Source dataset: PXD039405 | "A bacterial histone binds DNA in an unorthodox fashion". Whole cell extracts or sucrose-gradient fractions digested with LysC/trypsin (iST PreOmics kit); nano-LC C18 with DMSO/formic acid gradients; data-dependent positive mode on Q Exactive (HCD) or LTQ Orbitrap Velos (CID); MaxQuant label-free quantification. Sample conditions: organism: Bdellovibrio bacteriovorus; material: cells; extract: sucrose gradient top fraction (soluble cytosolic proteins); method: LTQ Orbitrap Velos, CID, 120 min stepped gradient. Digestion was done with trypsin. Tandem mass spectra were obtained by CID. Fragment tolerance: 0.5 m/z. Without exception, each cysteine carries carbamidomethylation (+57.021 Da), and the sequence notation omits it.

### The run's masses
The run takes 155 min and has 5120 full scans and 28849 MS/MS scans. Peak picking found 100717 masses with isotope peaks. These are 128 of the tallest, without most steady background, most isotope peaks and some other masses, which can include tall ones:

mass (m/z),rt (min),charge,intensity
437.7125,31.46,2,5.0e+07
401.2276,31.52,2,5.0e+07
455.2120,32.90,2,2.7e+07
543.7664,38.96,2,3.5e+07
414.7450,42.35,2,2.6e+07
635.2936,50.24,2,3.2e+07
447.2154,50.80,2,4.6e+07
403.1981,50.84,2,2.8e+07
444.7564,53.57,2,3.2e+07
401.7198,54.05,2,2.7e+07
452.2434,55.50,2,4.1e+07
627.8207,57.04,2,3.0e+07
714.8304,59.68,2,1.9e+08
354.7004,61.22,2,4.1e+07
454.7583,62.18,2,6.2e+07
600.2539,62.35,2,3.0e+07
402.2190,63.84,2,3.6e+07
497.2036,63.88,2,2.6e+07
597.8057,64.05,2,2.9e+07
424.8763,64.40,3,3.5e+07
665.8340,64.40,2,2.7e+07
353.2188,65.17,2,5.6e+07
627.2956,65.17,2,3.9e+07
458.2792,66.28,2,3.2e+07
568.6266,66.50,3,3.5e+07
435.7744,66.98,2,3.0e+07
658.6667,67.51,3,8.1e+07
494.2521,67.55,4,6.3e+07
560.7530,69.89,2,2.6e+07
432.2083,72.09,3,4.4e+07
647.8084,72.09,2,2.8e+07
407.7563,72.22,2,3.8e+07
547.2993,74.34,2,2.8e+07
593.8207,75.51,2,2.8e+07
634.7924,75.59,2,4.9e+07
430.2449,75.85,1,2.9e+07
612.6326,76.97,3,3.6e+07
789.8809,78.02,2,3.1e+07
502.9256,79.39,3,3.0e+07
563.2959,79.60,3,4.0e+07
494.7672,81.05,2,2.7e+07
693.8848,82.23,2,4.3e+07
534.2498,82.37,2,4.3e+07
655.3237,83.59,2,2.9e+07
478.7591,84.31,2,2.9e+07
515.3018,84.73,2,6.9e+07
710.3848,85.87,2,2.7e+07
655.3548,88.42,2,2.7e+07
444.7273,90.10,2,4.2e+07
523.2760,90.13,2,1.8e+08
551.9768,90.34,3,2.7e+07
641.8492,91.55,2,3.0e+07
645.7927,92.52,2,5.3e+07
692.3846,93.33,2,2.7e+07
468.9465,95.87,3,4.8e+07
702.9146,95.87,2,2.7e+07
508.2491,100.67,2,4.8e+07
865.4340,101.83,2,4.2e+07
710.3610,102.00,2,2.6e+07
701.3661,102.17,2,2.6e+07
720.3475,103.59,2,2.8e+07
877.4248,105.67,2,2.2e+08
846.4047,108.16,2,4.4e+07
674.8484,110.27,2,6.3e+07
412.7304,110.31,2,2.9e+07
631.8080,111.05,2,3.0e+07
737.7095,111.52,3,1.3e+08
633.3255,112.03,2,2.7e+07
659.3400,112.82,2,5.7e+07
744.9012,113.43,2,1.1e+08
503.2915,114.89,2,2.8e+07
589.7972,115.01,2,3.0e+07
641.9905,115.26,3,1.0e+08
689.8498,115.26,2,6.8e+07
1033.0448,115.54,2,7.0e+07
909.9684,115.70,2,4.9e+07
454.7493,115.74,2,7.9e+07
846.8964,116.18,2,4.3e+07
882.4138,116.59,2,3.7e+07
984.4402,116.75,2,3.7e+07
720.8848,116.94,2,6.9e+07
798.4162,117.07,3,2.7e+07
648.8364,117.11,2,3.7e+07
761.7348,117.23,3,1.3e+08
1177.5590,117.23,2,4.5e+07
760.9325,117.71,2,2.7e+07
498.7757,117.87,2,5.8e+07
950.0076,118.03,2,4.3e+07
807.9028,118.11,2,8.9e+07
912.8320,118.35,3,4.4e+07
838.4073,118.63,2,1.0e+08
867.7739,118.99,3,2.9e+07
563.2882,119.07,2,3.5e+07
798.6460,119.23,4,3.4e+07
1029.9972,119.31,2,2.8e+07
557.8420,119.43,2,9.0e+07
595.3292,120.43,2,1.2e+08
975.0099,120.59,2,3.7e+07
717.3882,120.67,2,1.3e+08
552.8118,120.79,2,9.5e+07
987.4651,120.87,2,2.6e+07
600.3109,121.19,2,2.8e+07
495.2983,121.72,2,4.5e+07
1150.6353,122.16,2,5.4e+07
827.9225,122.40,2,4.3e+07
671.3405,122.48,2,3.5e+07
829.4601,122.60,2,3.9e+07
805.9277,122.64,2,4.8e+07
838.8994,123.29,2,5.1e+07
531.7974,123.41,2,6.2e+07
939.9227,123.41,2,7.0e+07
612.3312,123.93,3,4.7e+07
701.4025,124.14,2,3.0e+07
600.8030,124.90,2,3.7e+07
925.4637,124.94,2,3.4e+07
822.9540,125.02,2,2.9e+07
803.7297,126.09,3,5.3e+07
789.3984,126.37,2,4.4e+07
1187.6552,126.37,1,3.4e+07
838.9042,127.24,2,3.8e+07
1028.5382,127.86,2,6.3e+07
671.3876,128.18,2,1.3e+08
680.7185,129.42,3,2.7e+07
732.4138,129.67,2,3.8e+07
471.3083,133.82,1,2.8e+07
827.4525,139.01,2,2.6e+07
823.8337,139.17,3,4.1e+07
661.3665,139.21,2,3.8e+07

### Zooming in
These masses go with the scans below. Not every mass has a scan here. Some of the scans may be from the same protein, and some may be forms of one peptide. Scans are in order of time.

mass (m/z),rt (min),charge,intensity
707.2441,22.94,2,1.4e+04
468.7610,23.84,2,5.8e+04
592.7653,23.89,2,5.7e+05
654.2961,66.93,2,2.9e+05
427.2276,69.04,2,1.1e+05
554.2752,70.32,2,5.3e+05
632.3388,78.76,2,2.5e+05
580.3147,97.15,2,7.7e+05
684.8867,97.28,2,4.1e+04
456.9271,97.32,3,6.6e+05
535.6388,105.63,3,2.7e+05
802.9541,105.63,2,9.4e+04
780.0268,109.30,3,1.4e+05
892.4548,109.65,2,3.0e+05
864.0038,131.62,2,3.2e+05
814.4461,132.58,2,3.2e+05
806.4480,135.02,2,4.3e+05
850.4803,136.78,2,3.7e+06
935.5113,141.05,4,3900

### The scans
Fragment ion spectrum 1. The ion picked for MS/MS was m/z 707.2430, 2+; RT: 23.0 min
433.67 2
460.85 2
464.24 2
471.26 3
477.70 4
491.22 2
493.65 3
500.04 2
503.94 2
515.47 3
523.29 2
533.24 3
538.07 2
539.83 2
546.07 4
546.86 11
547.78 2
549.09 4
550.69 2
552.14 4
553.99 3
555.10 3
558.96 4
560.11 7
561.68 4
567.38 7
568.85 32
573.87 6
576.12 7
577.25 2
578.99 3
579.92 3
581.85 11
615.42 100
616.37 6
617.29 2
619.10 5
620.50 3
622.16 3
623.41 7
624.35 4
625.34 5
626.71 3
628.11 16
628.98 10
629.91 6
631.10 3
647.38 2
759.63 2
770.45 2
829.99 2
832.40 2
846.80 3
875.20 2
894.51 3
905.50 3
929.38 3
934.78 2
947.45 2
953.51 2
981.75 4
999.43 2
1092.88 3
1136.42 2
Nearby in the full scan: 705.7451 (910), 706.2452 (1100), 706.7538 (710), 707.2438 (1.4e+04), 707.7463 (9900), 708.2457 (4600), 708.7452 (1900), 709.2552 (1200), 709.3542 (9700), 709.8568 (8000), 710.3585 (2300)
Proposed peptide: unassigned

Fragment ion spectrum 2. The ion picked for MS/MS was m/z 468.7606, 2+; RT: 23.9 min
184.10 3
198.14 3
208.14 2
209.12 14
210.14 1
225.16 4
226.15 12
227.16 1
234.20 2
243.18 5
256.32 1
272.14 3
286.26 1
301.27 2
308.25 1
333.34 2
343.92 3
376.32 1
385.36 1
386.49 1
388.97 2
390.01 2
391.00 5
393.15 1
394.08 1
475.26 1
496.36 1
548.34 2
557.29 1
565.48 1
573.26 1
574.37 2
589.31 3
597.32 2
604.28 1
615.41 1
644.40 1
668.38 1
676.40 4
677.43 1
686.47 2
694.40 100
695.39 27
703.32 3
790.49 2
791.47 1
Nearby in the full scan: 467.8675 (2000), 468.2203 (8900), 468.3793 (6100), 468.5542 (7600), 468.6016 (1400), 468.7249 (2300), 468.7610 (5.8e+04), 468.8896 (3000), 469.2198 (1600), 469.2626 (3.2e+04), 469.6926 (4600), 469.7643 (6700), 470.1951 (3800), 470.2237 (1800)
Proposed peptide: NKPTYVSK (0.99)
Protein: Putative hydrolase (Bd0963, Q6MP97)
Interpreted peaks: 234.20 [y2+], 597.32 [y5+], 694.40 [y6+], 243.18 [b2+], 703.32 [b6+], 676.40 [y6-H2O+], 225.16 [b2-H2O+], 226.15 [b2-NH3+], 686.47 [b6-NH3+], 677.43 [y6-H2O+ isotope], 695.39 [y6+ isotope]

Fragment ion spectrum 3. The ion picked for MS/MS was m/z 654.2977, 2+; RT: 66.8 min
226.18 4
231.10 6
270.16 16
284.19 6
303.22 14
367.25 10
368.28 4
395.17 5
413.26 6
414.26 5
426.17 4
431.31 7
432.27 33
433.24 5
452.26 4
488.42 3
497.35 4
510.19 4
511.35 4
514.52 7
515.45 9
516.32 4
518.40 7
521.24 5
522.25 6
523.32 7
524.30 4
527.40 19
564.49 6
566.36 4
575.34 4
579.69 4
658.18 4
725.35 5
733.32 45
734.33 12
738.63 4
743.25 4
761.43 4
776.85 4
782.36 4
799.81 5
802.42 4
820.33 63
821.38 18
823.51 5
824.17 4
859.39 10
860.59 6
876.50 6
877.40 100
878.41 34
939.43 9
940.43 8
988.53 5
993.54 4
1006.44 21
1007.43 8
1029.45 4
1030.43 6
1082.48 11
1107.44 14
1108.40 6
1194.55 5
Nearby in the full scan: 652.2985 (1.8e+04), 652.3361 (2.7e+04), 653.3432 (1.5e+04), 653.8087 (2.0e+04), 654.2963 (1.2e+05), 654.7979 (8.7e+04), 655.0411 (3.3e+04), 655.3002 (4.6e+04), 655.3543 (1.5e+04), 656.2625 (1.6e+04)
Proposed peptide: LSTEGSWDEGAR (0.99)
Protein: AsmA-like C-terminal domain-containing protein (Bd2199, Q6ML23)
Interpreted peaks: 303.22 [y3+], 432.27 [y4+], 733.32 [y6+], 367.25 [y6++], 820.33 [y7+], 877.40 [y8+], 1006.44 [y9+], 1107.44 [y10+], 1194.55 [y11+], 431.31 [b4+], 575.34 [b6+], 761.43 [b7+], 876.50 [b8+], 802.42 [y7-H2O+], 859.39 [y8-H2O+], 988.53 [y9-H2O+], 284.19 [b3-H2O+], 413.26 [b4-H2O+], 433.24 [y4+ isotope], 734.33 [y6+ isotope], 821.38 [y7+ isotope], 860.59 [y8-H2O+ isotope], 878.41 [y8+ isotope], 1007.43 [y9+ isotope], 1108.40 [y10+ isotope]

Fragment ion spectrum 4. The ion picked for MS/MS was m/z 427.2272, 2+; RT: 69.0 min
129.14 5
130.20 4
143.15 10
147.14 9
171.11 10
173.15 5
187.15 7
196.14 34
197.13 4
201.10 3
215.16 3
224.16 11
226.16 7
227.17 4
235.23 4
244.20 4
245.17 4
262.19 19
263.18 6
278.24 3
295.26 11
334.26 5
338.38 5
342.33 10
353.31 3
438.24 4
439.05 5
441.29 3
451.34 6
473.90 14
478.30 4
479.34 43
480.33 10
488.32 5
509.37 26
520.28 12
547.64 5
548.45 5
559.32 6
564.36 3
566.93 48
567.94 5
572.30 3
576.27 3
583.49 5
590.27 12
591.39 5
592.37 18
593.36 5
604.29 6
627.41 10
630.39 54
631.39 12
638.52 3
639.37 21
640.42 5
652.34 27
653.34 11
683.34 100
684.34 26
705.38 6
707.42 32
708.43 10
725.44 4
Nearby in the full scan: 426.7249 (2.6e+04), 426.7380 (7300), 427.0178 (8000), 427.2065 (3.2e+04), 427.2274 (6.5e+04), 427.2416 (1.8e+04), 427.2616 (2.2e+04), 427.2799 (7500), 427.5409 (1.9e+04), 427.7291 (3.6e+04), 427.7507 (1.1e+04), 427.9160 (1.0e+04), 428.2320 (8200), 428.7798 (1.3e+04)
Proposed peptide: AVYLEMK (0.35)
Protein: Adventurous gliding motility protein X (aglX, Q6MRA9), if the peptide is right
Interpreted peaks: 147.14 [y1+], 278.24 [y2+], 520.28 [y4+], 683.34 [y5+], 342.33 [y5++], 171.11 [b2+], 334.26 [b3+], 576.27 [b5+], 707.42 [b6+], 129.14 [y1-H2O+], 143.15 [a2+], 684.34 [y5+ isotope], 708.43 [b6+ isotope]

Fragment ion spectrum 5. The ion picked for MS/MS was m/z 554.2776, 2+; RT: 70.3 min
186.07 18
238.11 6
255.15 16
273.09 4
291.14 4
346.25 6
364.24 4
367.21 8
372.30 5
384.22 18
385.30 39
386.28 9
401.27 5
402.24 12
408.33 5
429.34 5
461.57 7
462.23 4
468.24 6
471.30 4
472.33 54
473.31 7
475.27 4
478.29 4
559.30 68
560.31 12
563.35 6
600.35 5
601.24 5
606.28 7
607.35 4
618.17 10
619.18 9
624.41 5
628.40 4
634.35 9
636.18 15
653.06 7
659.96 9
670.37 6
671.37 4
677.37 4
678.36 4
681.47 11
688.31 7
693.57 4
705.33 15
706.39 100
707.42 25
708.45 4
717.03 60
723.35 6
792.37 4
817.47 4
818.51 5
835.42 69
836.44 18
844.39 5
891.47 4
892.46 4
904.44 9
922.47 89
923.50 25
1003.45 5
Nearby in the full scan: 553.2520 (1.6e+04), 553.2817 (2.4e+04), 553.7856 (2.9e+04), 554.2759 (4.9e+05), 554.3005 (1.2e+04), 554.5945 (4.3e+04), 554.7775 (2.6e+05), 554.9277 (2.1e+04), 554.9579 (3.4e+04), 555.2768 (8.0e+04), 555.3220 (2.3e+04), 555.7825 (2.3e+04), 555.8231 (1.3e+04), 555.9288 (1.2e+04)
Proposed peptide: NASEFSSPLR (0.99)
Protein: Putative hydrolase (Bd0963, Q6MP97)
Interpreted peaks: 385.30 [y3+], 472.33 [y4+], 559.30 [y5+], 706.39 [y6+], 835.42 [y7+], 922.47 [y8+], 186.07 [b2+], 273.09 [b3+], 402.24 [b4+], 636.18 [b6+], 723.35 [b7+], 367.21 [y3-H2O+], 688.31 [y6-H2O+], 817.47 [y7-H2O+], 904.44 [y8-H2O+], 255.15 [b3-H2O+], 384.22 [b4-H2O+], 618.17 [b6-H2O+], 705.33 [b7-H2O+], 792.37 [a8+], 386.28 [y3+ isotope], 473.31 [y4+ isotope], 560.31 [y5+ isotope], 707.42 [y6+ isotope], 836.44 [y7+ isotope], 923.50 [y8+ isotope]

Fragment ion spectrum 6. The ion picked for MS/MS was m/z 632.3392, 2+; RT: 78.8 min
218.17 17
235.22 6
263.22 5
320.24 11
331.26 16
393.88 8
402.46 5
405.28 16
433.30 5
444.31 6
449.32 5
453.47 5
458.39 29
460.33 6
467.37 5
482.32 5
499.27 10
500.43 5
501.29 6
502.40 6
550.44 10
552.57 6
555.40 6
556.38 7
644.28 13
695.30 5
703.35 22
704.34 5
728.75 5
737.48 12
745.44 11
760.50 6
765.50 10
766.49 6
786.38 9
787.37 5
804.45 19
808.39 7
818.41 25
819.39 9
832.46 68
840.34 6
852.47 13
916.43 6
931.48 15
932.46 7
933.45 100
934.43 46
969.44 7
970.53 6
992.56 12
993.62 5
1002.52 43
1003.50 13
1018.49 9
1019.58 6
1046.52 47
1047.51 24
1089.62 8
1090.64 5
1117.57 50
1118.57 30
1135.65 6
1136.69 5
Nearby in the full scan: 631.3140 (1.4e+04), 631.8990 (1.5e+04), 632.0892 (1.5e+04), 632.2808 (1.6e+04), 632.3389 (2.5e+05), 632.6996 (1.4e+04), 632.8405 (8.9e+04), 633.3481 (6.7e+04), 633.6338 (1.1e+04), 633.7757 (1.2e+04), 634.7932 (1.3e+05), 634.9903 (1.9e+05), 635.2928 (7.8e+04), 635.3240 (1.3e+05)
Proposed peptide: DRGGLGFTEIAK (0.99)
Protein: Putative hydrolase (Bd0963, Q6MP97)
Interpreted peaks: 218.17 [y2+], 331.26 [y3+], 460.33 [y4+], 765.50 [y7+], 992.56 [y10+], 499.27 [b5+], 556.38 [b6+], 703.35 [b7+], 804.45 [b8+], 933.45 [b9+], 1046.52 [b10+], 1117.57 [b11+], 482.32 [b5-NH3+], 786.38 [b8-H2O+], 916.43 [b9-NH3+], 1089.62 [a11+], 704.34 [b7+ isotope], 766.49 [y7+ isotope], 934.43 [b9+ isotope], 993.62 [y10+ isotope], 1047.51 [b10+ isotope], 1118.57 [b11+ isotope]

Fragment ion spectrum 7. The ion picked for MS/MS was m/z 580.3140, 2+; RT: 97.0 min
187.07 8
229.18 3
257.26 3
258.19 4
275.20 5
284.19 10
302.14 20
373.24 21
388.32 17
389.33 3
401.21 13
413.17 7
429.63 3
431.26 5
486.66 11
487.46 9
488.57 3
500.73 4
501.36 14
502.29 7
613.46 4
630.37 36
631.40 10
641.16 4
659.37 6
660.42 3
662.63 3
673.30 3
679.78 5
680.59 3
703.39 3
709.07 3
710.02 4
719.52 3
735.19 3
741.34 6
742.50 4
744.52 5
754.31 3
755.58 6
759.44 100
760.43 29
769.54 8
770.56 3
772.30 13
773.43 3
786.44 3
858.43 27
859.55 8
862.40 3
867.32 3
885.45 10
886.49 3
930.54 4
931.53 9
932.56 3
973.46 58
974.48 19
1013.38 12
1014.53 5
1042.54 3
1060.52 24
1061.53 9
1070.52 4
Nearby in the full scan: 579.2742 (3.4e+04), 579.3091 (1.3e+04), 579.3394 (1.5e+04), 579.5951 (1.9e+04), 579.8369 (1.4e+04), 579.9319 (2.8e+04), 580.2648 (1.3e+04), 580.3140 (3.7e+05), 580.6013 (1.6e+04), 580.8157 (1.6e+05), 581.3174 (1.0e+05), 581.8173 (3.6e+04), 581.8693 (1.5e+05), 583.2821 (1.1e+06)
Proposed peptide: VSDVEELLQK (0.99)
Protein: Aspartate aminotransferase (B9G79_11495, A0A1Z3N9M2)
Interpreted peaks: 275.20 [y2+], 388.32 [y3+], 501.36 [y4+], 630.37 [y5+], 759.44 [y6+], 858.43 [y7+], 973.46 [y8+], 1060.52 [y9+], 187.07 [b2+], 302.14 [b3+], 401.21 [b4+], 659.37 [b6+], 772.30 [b7+], 885.45 [b8+], 1013.38 [b9+], 258.19 [y2-NH3+], 741.34 [y6-H2O+], 1042.54 [y9-H2O+], 284.19 [b3-H2O+], 754.31 [b7-H2O+], 373.24 [a4+], 389.33 [y3+ isotope], 631.40 [y5+ isotope], 660.42 [b6+ isotope], 760.43 [y6+ isotope], 773.43 [b7+ isotope], 859.55 [y7+ isotope], 886.49 [b8+ isotope], 974.48 [y8+ isotope], 1014.53 [b9+ isotope], 1061.53 [y9+ isotope]

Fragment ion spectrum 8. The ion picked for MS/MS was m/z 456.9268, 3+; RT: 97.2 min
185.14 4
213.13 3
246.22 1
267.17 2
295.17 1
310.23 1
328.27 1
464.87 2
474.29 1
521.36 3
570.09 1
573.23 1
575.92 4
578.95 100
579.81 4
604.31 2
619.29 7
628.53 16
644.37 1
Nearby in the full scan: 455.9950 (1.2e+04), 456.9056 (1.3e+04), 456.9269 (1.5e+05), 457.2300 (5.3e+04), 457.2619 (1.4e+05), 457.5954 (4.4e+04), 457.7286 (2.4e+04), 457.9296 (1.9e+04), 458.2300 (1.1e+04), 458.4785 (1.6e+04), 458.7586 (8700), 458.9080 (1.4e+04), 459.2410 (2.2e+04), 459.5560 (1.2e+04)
Proposed peptide: IVDLFHAVGAQAK (0.99)
Protein: Putative hydrolase (Bd0963, Q6MP97)
Interpreted peaks: 644.37 [y7+], 521.36 [y10++], 578.95 [y11++], 628.53 [y12++], 213.13 [b2+], 619.29 [y12-H2O++], 185.14 [a2+]

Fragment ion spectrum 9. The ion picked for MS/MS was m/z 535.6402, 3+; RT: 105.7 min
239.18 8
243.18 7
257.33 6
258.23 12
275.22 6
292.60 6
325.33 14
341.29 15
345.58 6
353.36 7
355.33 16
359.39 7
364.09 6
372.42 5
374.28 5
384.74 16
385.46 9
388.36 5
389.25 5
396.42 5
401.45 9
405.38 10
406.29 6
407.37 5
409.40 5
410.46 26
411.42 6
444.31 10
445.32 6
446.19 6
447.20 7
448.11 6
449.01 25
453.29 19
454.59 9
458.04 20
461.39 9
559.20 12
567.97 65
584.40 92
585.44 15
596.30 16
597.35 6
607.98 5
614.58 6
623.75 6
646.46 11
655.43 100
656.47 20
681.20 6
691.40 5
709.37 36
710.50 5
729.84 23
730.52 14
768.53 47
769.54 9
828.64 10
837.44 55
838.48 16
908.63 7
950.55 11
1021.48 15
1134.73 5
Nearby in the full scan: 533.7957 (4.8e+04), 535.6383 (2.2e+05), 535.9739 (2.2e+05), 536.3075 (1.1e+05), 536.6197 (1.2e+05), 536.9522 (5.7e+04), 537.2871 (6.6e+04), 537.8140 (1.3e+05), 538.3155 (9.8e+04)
Proposed peptide: THIDELQLALPVQK (0.99)
Protein: AsmA-like C-terminal domain-containing protein (Bd2199, Q6ML23)
Interpreted peaks: 275.22 [y2+], 374.28 [y3+], 584.40 [y5+], 655.43 [y6+], 768.53 [y7+], 384.74 [y7++], 449.01 [y8++], 239.18 [b2+], 596.30 [b5+], 709.37 [b6+], 355.33 [b6++], 837.44 [b7+], 950.55 [b8+], 1021.48 [b9+], 1134.73 [b10+], 567.97 [b10++], 729.84 [b13++], 258.23 [y2-NH3+], 453.29 [y4-H2O+], 691.40 [b6-H2O+], 410.46 [b7-H2O++], 585.44 [y5+ isotope], 597.35 [b5+ isotope], 656.47 [y6+ isotope], 710.50 [b6+ isotope], 769.54 [y7+ isotope], 838.48 [b7+ isotope]

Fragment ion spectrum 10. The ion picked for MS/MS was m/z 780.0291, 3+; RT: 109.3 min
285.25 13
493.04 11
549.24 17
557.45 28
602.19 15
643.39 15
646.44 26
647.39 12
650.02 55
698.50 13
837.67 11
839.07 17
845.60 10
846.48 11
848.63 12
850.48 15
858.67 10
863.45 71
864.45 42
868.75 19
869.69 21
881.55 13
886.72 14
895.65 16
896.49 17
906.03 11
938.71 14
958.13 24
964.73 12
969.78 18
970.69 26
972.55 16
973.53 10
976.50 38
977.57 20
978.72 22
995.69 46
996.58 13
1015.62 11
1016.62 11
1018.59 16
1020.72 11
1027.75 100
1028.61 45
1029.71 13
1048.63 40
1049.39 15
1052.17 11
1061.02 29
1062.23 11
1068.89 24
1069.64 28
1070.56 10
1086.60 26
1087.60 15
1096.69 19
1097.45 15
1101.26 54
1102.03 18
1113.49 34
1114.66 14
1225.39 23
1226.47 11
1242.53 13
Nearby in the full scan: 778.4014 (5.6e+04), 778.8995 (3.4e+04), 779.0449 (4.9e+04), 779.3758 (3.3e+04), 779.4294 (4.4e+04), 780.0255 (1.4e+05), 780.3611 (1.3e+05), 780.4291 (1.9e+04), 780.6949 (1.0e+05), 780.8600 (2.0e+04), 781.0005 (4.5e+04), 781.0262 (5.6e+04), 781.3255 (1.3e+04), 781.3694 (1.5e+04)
Proposed peptide: HFDSDFM[+15.9949]SLEHISNITTEAK (0.99)
Protein: Aspartate aminotransferase (B9G79_11495, A0A1Z3N9M2)
Interpreted peaks: 549.24 [y5+], 863.45 [y8+], 976.50 [y9+], 1113.49 [y10+], 557.45 [y10++], 1242.53 [y11+], 1027.75 [y18++], 1101.26 [y19++], 285.25 [b2+], 602.19 [b5+], 896.49 [b7+], 1225.39 [b10+], 839.07 [b14++], 895.65 [b15++], 1061.02 [b18++], 1096.69 [b19++], 846.48 [y8-NH3+], 1052.17 [b18-H2O++], 864.45 [y8+ isotope], 977.57 [y9+ isotope], 1114.66 [y10+ isotope], 1226.47 [b10+ isotope]

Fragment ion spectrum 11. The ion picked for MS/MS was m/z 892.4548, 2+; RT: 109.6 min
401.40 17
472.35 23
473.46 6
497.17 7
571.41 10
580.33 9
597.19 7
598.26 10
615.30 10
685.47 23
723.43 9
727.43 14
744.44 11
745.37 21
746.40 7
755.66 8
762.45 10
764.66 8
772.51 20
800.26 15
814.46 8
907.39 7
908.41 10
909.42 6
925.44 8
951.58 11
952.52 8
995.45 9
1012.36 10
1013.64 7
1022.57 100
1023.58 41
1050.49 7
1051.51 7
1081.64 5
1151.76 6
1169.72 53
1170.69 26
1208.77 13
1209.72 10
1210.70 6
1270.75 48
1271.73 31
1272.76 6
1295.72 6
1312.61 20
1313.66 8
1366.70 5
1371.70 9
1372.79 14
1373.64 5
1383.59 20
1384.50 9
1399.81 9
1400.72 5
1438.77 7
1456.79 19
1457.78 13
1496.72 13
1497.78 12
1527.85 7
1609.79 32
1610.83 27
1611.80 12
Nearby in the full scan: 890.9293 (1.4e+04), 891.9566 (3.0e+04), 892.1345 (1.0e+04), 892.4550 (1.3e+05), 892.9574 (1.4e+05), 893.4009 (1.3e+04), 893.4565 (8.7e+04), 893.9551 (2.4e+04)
Proposed peptide: ANAAGETFYSSNVALIR (0.99)
Protein: Aspartate aminotransferase (B9G79_11495, A0A1Z3N9M2)
Interpreted peaks: 401.40 [y3+], 472.35 [y4+], 571.41 [y5+], 685.47 [y6+], 772.51 [y7+], 1022.57 [y9+], 1169.72 [y10+], 1270.75 [y11+], 1399.81 [y12+], 1456.79 [y13+], 1527.85 [y14+], 764.66 [y14++], 800.26 [y15++], 615.30 [b7+], 762.45 [b8+], 925.44 [b9+], 1012.36 [b10+], 1312.61 [b13+], 1383.59 [b14+], 1496.72 [b15+], 1609.79 [b16+], 1151.76 [y10-H2O+], 1438.77 [y13-H2O+], 497.17 [b6-NH3+], 597.19 [b7-H2O+], 598.26 [b7-NH3+], 744.44 [b8-H2O+], 745.37 [b8-NH3+], 907.39 [b9-H2O+], 908.41 [b9-NH3+], 995.45 [b10-NH3+], 1295.72 [b13-NH3+], 1366.70 [b14-NH3+], 473.46 [y4+ isotope], 746.40 [b8-NH3+ isotope], 909.42 [b9-NH3+ isotope], 1023.58 [y9+ isotope], 1170.69 [y10+ isotope], 1271.73 [y11+ isotope], 1313.66 [b13+ isotope], 1384.50 [b14+ isotope], 1400.72 [y12+ isotope], 1457.78 [y13+ isotope], 1497.78 [b15+ isotope], 1610.83 [b16+ isotope]

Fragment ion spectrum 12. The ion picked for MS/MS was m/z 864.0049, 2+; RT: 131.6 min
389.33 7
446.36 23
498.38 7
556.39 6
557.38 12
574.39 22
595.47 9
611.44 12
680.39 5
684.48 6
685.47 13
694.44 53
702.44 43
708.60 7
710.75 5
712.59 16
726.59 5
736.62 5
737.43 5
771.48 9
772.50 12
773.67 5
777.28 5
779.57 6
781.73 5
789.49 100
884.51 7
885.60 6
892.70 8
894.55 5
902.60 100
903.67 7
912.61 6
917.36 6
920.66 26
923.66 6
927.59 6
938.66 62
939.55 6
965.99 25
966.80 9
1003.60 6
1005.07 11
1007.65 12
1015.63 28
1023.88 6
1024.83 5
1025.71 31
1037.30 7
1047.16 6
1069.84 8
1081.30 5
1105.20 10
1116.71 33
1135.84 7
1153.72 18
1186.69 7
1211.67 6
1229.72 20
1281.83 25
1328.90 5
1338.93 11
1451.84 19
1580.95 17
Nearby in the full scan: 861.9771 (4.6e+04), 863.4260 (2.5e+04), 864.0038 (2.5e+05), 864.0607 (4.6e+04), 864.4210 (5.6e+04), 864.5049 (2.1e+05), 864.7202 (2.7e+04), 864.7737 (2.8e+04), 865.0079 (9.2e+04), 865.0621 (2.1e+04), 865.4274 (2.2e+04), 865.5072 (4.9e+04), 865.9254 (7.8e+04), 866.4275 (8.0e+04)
Proposed peptide: ALDVVLTLISQQGLEK (0.99)
Protein: Aspartate aminotransferase (B9G79_11495, A0A1Z3N9M2)
Interpreted peaks: 389.33 [y3+], 446.36 [y4+], 574.39 [y5+], 702.44 [y6+], 789.49 [y7+], 902.60 [y8+], 1015.63 [y9+], 1116.71 [y10+], 1229.72 [y11+], 1328.90 [y12+], 498.38 [b5+], 611.44 [b6+], 712.59 [b7+], 938.66 [b9+], 1025.71 [b10+], 1153.72 [b11+], 1281.83 [b12+], 1338.93 [b13+], 1451.84 [b14+], 1580.95 [b15+], 556.39 [y5-H2O+], 557.38 [y5-NH3+], 685.47 [y6-NH3+], 771.48 [y7-H2O+], 884.51 [y8-H2O+], 1211.67 [y11-H2O+], 694.44 [b7-H2O+], 920.66 [b9-H2O+], 1007.65 [b10-H2O+], 1135.84 [b11-H2O+], 903.67 [y8+ isotope], 939.55 [b9+ isotope]

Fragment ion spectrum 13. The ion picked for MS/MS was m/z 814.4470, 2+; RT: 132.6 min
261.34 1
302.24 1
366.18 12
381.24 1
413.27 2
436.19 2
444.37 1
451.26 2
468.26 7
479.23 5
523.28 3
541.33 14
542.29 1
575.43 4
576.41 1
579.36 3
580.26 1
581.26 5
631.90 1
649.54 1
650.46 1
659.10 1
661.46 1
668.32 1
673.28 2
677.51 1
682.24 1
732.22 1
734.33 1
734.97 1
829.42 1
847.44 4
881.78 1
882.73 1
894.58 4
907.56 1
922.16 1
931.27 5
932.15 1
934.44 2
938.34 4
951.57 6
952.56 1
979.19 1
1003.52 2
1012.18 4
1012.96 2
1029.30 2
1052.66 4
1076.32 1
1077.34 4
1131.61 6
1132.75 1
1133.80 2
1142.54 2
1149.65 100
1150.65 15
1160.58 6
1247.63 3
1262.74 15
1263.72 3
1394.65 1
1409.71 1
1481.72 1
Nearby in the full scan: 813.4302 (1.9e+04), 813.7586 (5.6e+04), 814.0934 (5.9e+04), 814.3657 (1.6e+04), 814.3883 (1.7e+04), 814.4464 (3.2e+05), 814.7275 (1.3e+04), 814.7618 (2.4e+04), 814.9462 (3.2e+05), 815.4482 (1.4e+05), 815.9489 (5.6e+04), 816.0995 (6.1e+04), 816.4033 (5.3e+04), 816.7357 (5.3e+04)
Proposed peptide: AFM[+15.9949]LPTGLSLLSFSK (0.99)
Protein: Aspartate aminotransferase (B9G79_11495, A0A1Z3N9M2)
Interpreted peaks: 381.24 [y3+], 468.26 [y4+], 581.26 [y5+], 894.58 [y8+], 951.57 [y9+], 1052.66 [y10+], 1149.65 [y11+], 575.43 [y11++], 1262.74 [y12+], 366.18 [b3+], 479.23 [b4+], 847.44 [b8+], 1160.58 [b11+], 1247.63 [b12+], 1131.61 [y11-H2O+], 952.56 [y9+ isotope], 1132.75 [y11-H2O+ isotope], 1150.65 [y11+ isotope], 1263.72 [y12+ isotope]

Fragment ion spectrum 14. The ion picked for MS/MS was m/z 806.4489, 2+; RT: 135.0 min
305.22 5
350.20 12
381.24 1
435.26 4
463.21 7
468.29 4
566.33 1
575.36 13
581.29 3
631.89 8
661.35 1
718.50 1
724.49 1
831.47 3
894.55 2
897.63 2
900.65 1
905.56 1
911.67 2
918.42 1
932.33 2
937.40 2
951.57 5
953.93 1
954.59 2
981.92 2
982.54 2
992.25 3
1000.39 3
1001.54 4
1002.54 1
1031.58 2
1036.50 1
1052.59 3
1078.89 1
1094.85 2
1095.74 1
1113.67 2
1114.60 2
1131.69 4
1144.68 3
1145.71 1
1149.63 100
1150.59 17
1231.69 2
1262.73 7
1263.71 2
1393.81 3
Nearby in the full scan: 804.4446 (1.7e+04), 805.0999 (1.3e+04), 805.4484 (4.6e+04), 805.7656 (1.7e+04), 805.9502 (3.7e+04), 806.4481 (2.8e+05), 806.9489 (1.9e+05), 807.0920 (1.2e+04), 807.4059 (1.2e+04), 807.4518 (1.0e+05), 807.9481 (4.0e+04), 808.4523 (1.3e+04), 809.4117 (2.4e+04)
Against scan 13, the neutral mass is about 16.00 Da lighter. The peaks in common include that scan's y3+, y4+, y5+, y9+, y10+, y11+, y11++ and y12+. Shifted by that mass: scan 13's b3+ to 350.20, b4+ to 463.21, b8+ to 831.47, b11+ to 1144.68, b12+ to 1231.69.
Proposed peptide: AFMLPTGLSLLSFSK (0.99)
Protein: Aspartate aminotransferase (B9G79_11495, A0A1Z3N9M2)
Interpreted peaks: 381.24 [y3+], 468.29 [y4+], 581.29 [y5+], 951.57 [y9+], 1052.59 [y10+], 1149.63 [y11+], 575.36 [y11++], 1262.73 [y12+], 631.89 [y12++], 1393.81 [y13+], 350.20 [b3+], 463.21 [b4+], 831.47 [b8+], 1031.58 [b10+], 1144.68 [b11+], 1231.69 [b12+], 1131.69 [y11-H2O+], 435.26 [a4+], 1145.71 [b11+ isotope], 1150.59 [y11+ isotope], 1263.71 [y12+ isotope]

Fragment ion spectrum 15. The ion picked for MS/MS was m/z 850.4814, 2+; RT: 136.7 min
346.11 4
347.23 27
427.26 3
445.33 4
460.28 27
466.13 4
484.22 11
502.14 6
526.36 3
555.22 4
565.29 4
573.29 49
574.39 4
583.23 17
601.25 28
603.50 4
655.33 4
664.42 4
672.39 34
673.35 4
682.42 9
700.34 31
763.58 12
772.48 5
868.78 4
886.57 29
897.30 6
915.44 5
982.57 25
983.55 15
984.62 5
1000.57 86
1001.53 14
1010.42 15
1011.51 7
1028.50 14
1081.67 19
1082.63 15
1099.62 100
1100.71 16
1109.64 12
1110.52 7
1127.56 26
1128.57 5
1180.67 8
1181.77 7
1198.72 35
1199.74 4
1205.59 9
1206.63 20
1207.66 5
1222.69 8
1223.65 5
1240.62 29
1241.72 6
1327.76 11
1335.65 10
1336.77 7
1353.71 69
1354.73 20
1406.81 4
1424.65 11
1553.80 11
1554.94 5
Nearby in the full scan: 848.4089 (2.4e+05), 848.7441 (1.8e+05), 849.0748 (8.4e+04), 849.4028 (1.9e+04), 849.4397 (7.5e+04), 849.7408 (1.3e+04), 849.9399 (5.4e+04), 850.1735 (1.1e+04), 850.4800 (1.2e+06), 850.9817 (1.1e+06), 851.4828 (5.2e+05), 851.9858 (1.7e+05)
Proposed peptide: GVSEEVVNTLVLLAEK (0.99)
Protein: ATP synthase subunit delta (atpH, Q6MGM4)
Interpreted peaks: 347.23 [y3+], 460.28 [y4+], 573.29 [y5+], 672.39 [y6+], 886.57 [y8+], 1000.57 [y9+], 1099.62 [y10+], 1198.72 [y11+], 1327.76 [y12+], 664.42 [y12++], 772.48 [y14++], 502.14 [b5+], 601.25 [b6+], 700.34 [b7+], 915.44 [b9+], 1028.50 [b10+], 1127.56 [b11+], 1240.62 [b12+], 1353.71 [b13+], 1424.65 [b14+], 1553.80 [b15+], 982.57 [y9-H2O+], 1081.67 [y10-H2O+], 1180.67 [y11-H2O+], 763.58 [y14-H2O++], 484.22 [b5-H2O+], 583.23 [b6-H2O+], 682.42 [b7-H2O+], 897.30 [b9-H2O+], 1010.42 [b10-H2O+], 1109.64 [b11-H2O+], 1222.69 [b12-H2O+], 1335.65 [b13-H2O+], 1406.81 [b14-H2O+], 574.39 [y5+ isotope], 673.35 [y6+ isotope], 1001.53 [y9+ isotope], 1100.71 [y10+ isotope], 1128.57 [b11+ isotope], 1199.74 [y11+ isotope], 1241.72 [b12+ isotope], 1354.73 [b13+ isotope], 1554.94 [b15+ isotope]

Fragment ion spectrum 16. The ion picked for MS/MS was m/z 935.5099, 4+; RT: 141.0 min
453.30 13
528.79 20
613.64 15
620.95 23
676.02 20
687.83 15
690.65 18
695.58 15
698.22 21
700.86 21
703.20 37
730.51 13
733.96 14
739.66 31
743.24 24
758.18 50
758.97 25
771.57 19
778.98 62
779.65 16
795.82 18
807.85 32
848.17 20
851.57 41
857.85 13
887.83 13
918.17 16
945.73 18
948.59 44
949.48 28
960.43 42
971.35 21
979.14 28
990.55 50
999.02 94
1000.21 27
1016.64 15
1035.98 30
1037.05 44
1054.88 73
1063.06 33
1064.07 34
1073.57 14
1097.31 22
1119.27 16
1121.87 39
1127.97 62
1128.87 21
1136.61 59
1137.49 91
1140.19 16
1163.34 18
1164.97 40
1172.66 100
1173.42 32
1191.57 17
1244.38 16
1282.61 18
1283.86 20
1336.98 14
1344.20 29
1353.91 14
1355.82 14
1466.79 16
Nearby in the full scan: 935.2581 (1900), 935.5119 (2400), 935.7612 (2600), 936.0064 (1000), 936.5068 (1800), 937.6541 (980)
Proposed peptide: no reliable match

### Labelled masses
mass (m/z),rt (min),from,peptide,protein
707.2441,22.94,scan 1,not assigned,-
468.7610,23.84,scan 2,NKPTYVSK,Putative hydrolase (Q6MP97)
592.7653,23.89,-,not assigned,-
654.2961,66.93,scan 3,LSTEGSWDEGAR,AsmA-like C-terminal domain-containing protein (Q6ML23)
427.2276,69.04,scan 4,AVYLEMK (only a guess),"aglX, if the peptide is right"
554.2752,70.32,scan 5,NASEFSSPLR,Putative hydrolase (Q6MP97)
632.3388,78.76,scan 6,DRGGLGFTEIAK,Putative hydrolase (Q6MP97)
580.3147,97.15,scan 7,VSDVEELLQK,Aspartate aminotransferase (A0A1Z3N9M2)
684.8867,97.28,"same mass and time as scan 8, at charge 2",IVDLFHAVGAQAK,Putative hydrolase (Q6MP97)
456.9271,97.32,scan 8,IVDLFHAVGAQAK,Putative hydrolase (Q6MP97)
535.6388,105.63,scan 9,THIDELQLALPVQK,AsmA-like C-terminal domain-containing protein (Q6ML23)
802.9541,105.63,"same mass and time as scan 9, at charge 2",THIDELQLALPVQK,AsmA-like C-terminal domain-containing protein (Q6ML23)
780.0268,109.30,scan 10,HFDSDFM[+15.9949]SLEHISNITTEAK,Aspartate aminotransferase (A0A1Z3N9M2)
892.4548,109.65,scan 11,ANAAGETFYSSNVALIR,Aspartate aminotransferase (A0A1Z3N9M2)
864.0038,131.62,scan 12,ALDVVLTLISQQGLEK,Aspartate aminotransferase (A0A1Z3N9M2)
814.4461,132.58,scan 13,AFM[+15.9949]LPTGLSLLSFSK,Aspartate aminotransferase (A0A1Z3N9M2)
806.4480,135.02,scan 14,AFMLPTGLSLLSFSK,Aspartate aminotransferase (A0A1Z3N9M2)
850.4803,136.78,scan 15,GVSEEVVNTLVLLAEK,atpH
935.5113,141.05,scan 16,not assigned,-

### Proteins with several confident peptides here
- Scans 2, 5, 6 and 8: 4 peptides of Putative hydrolase (Bd0963, Q6MP97). These scans cover residues 21-30, 167-179 and 251-270 of its 277 residues.
- Scans 3 and 9: 2 peptides of AsmA-like C-terminal domain-containing protein (Bd2199, Q6ML23). These scans cover residues 469-482 and 606-617 of its 651 residues.
- Scans 7, 10, 11, 12, 13 and 14: 5 peptides of Aspartate aminotransferase (B9G79_11495, A0A1Z3N9M2). These scans cover residues 118-127, 194-208, 232-264 and 360-379 of its 386 residues.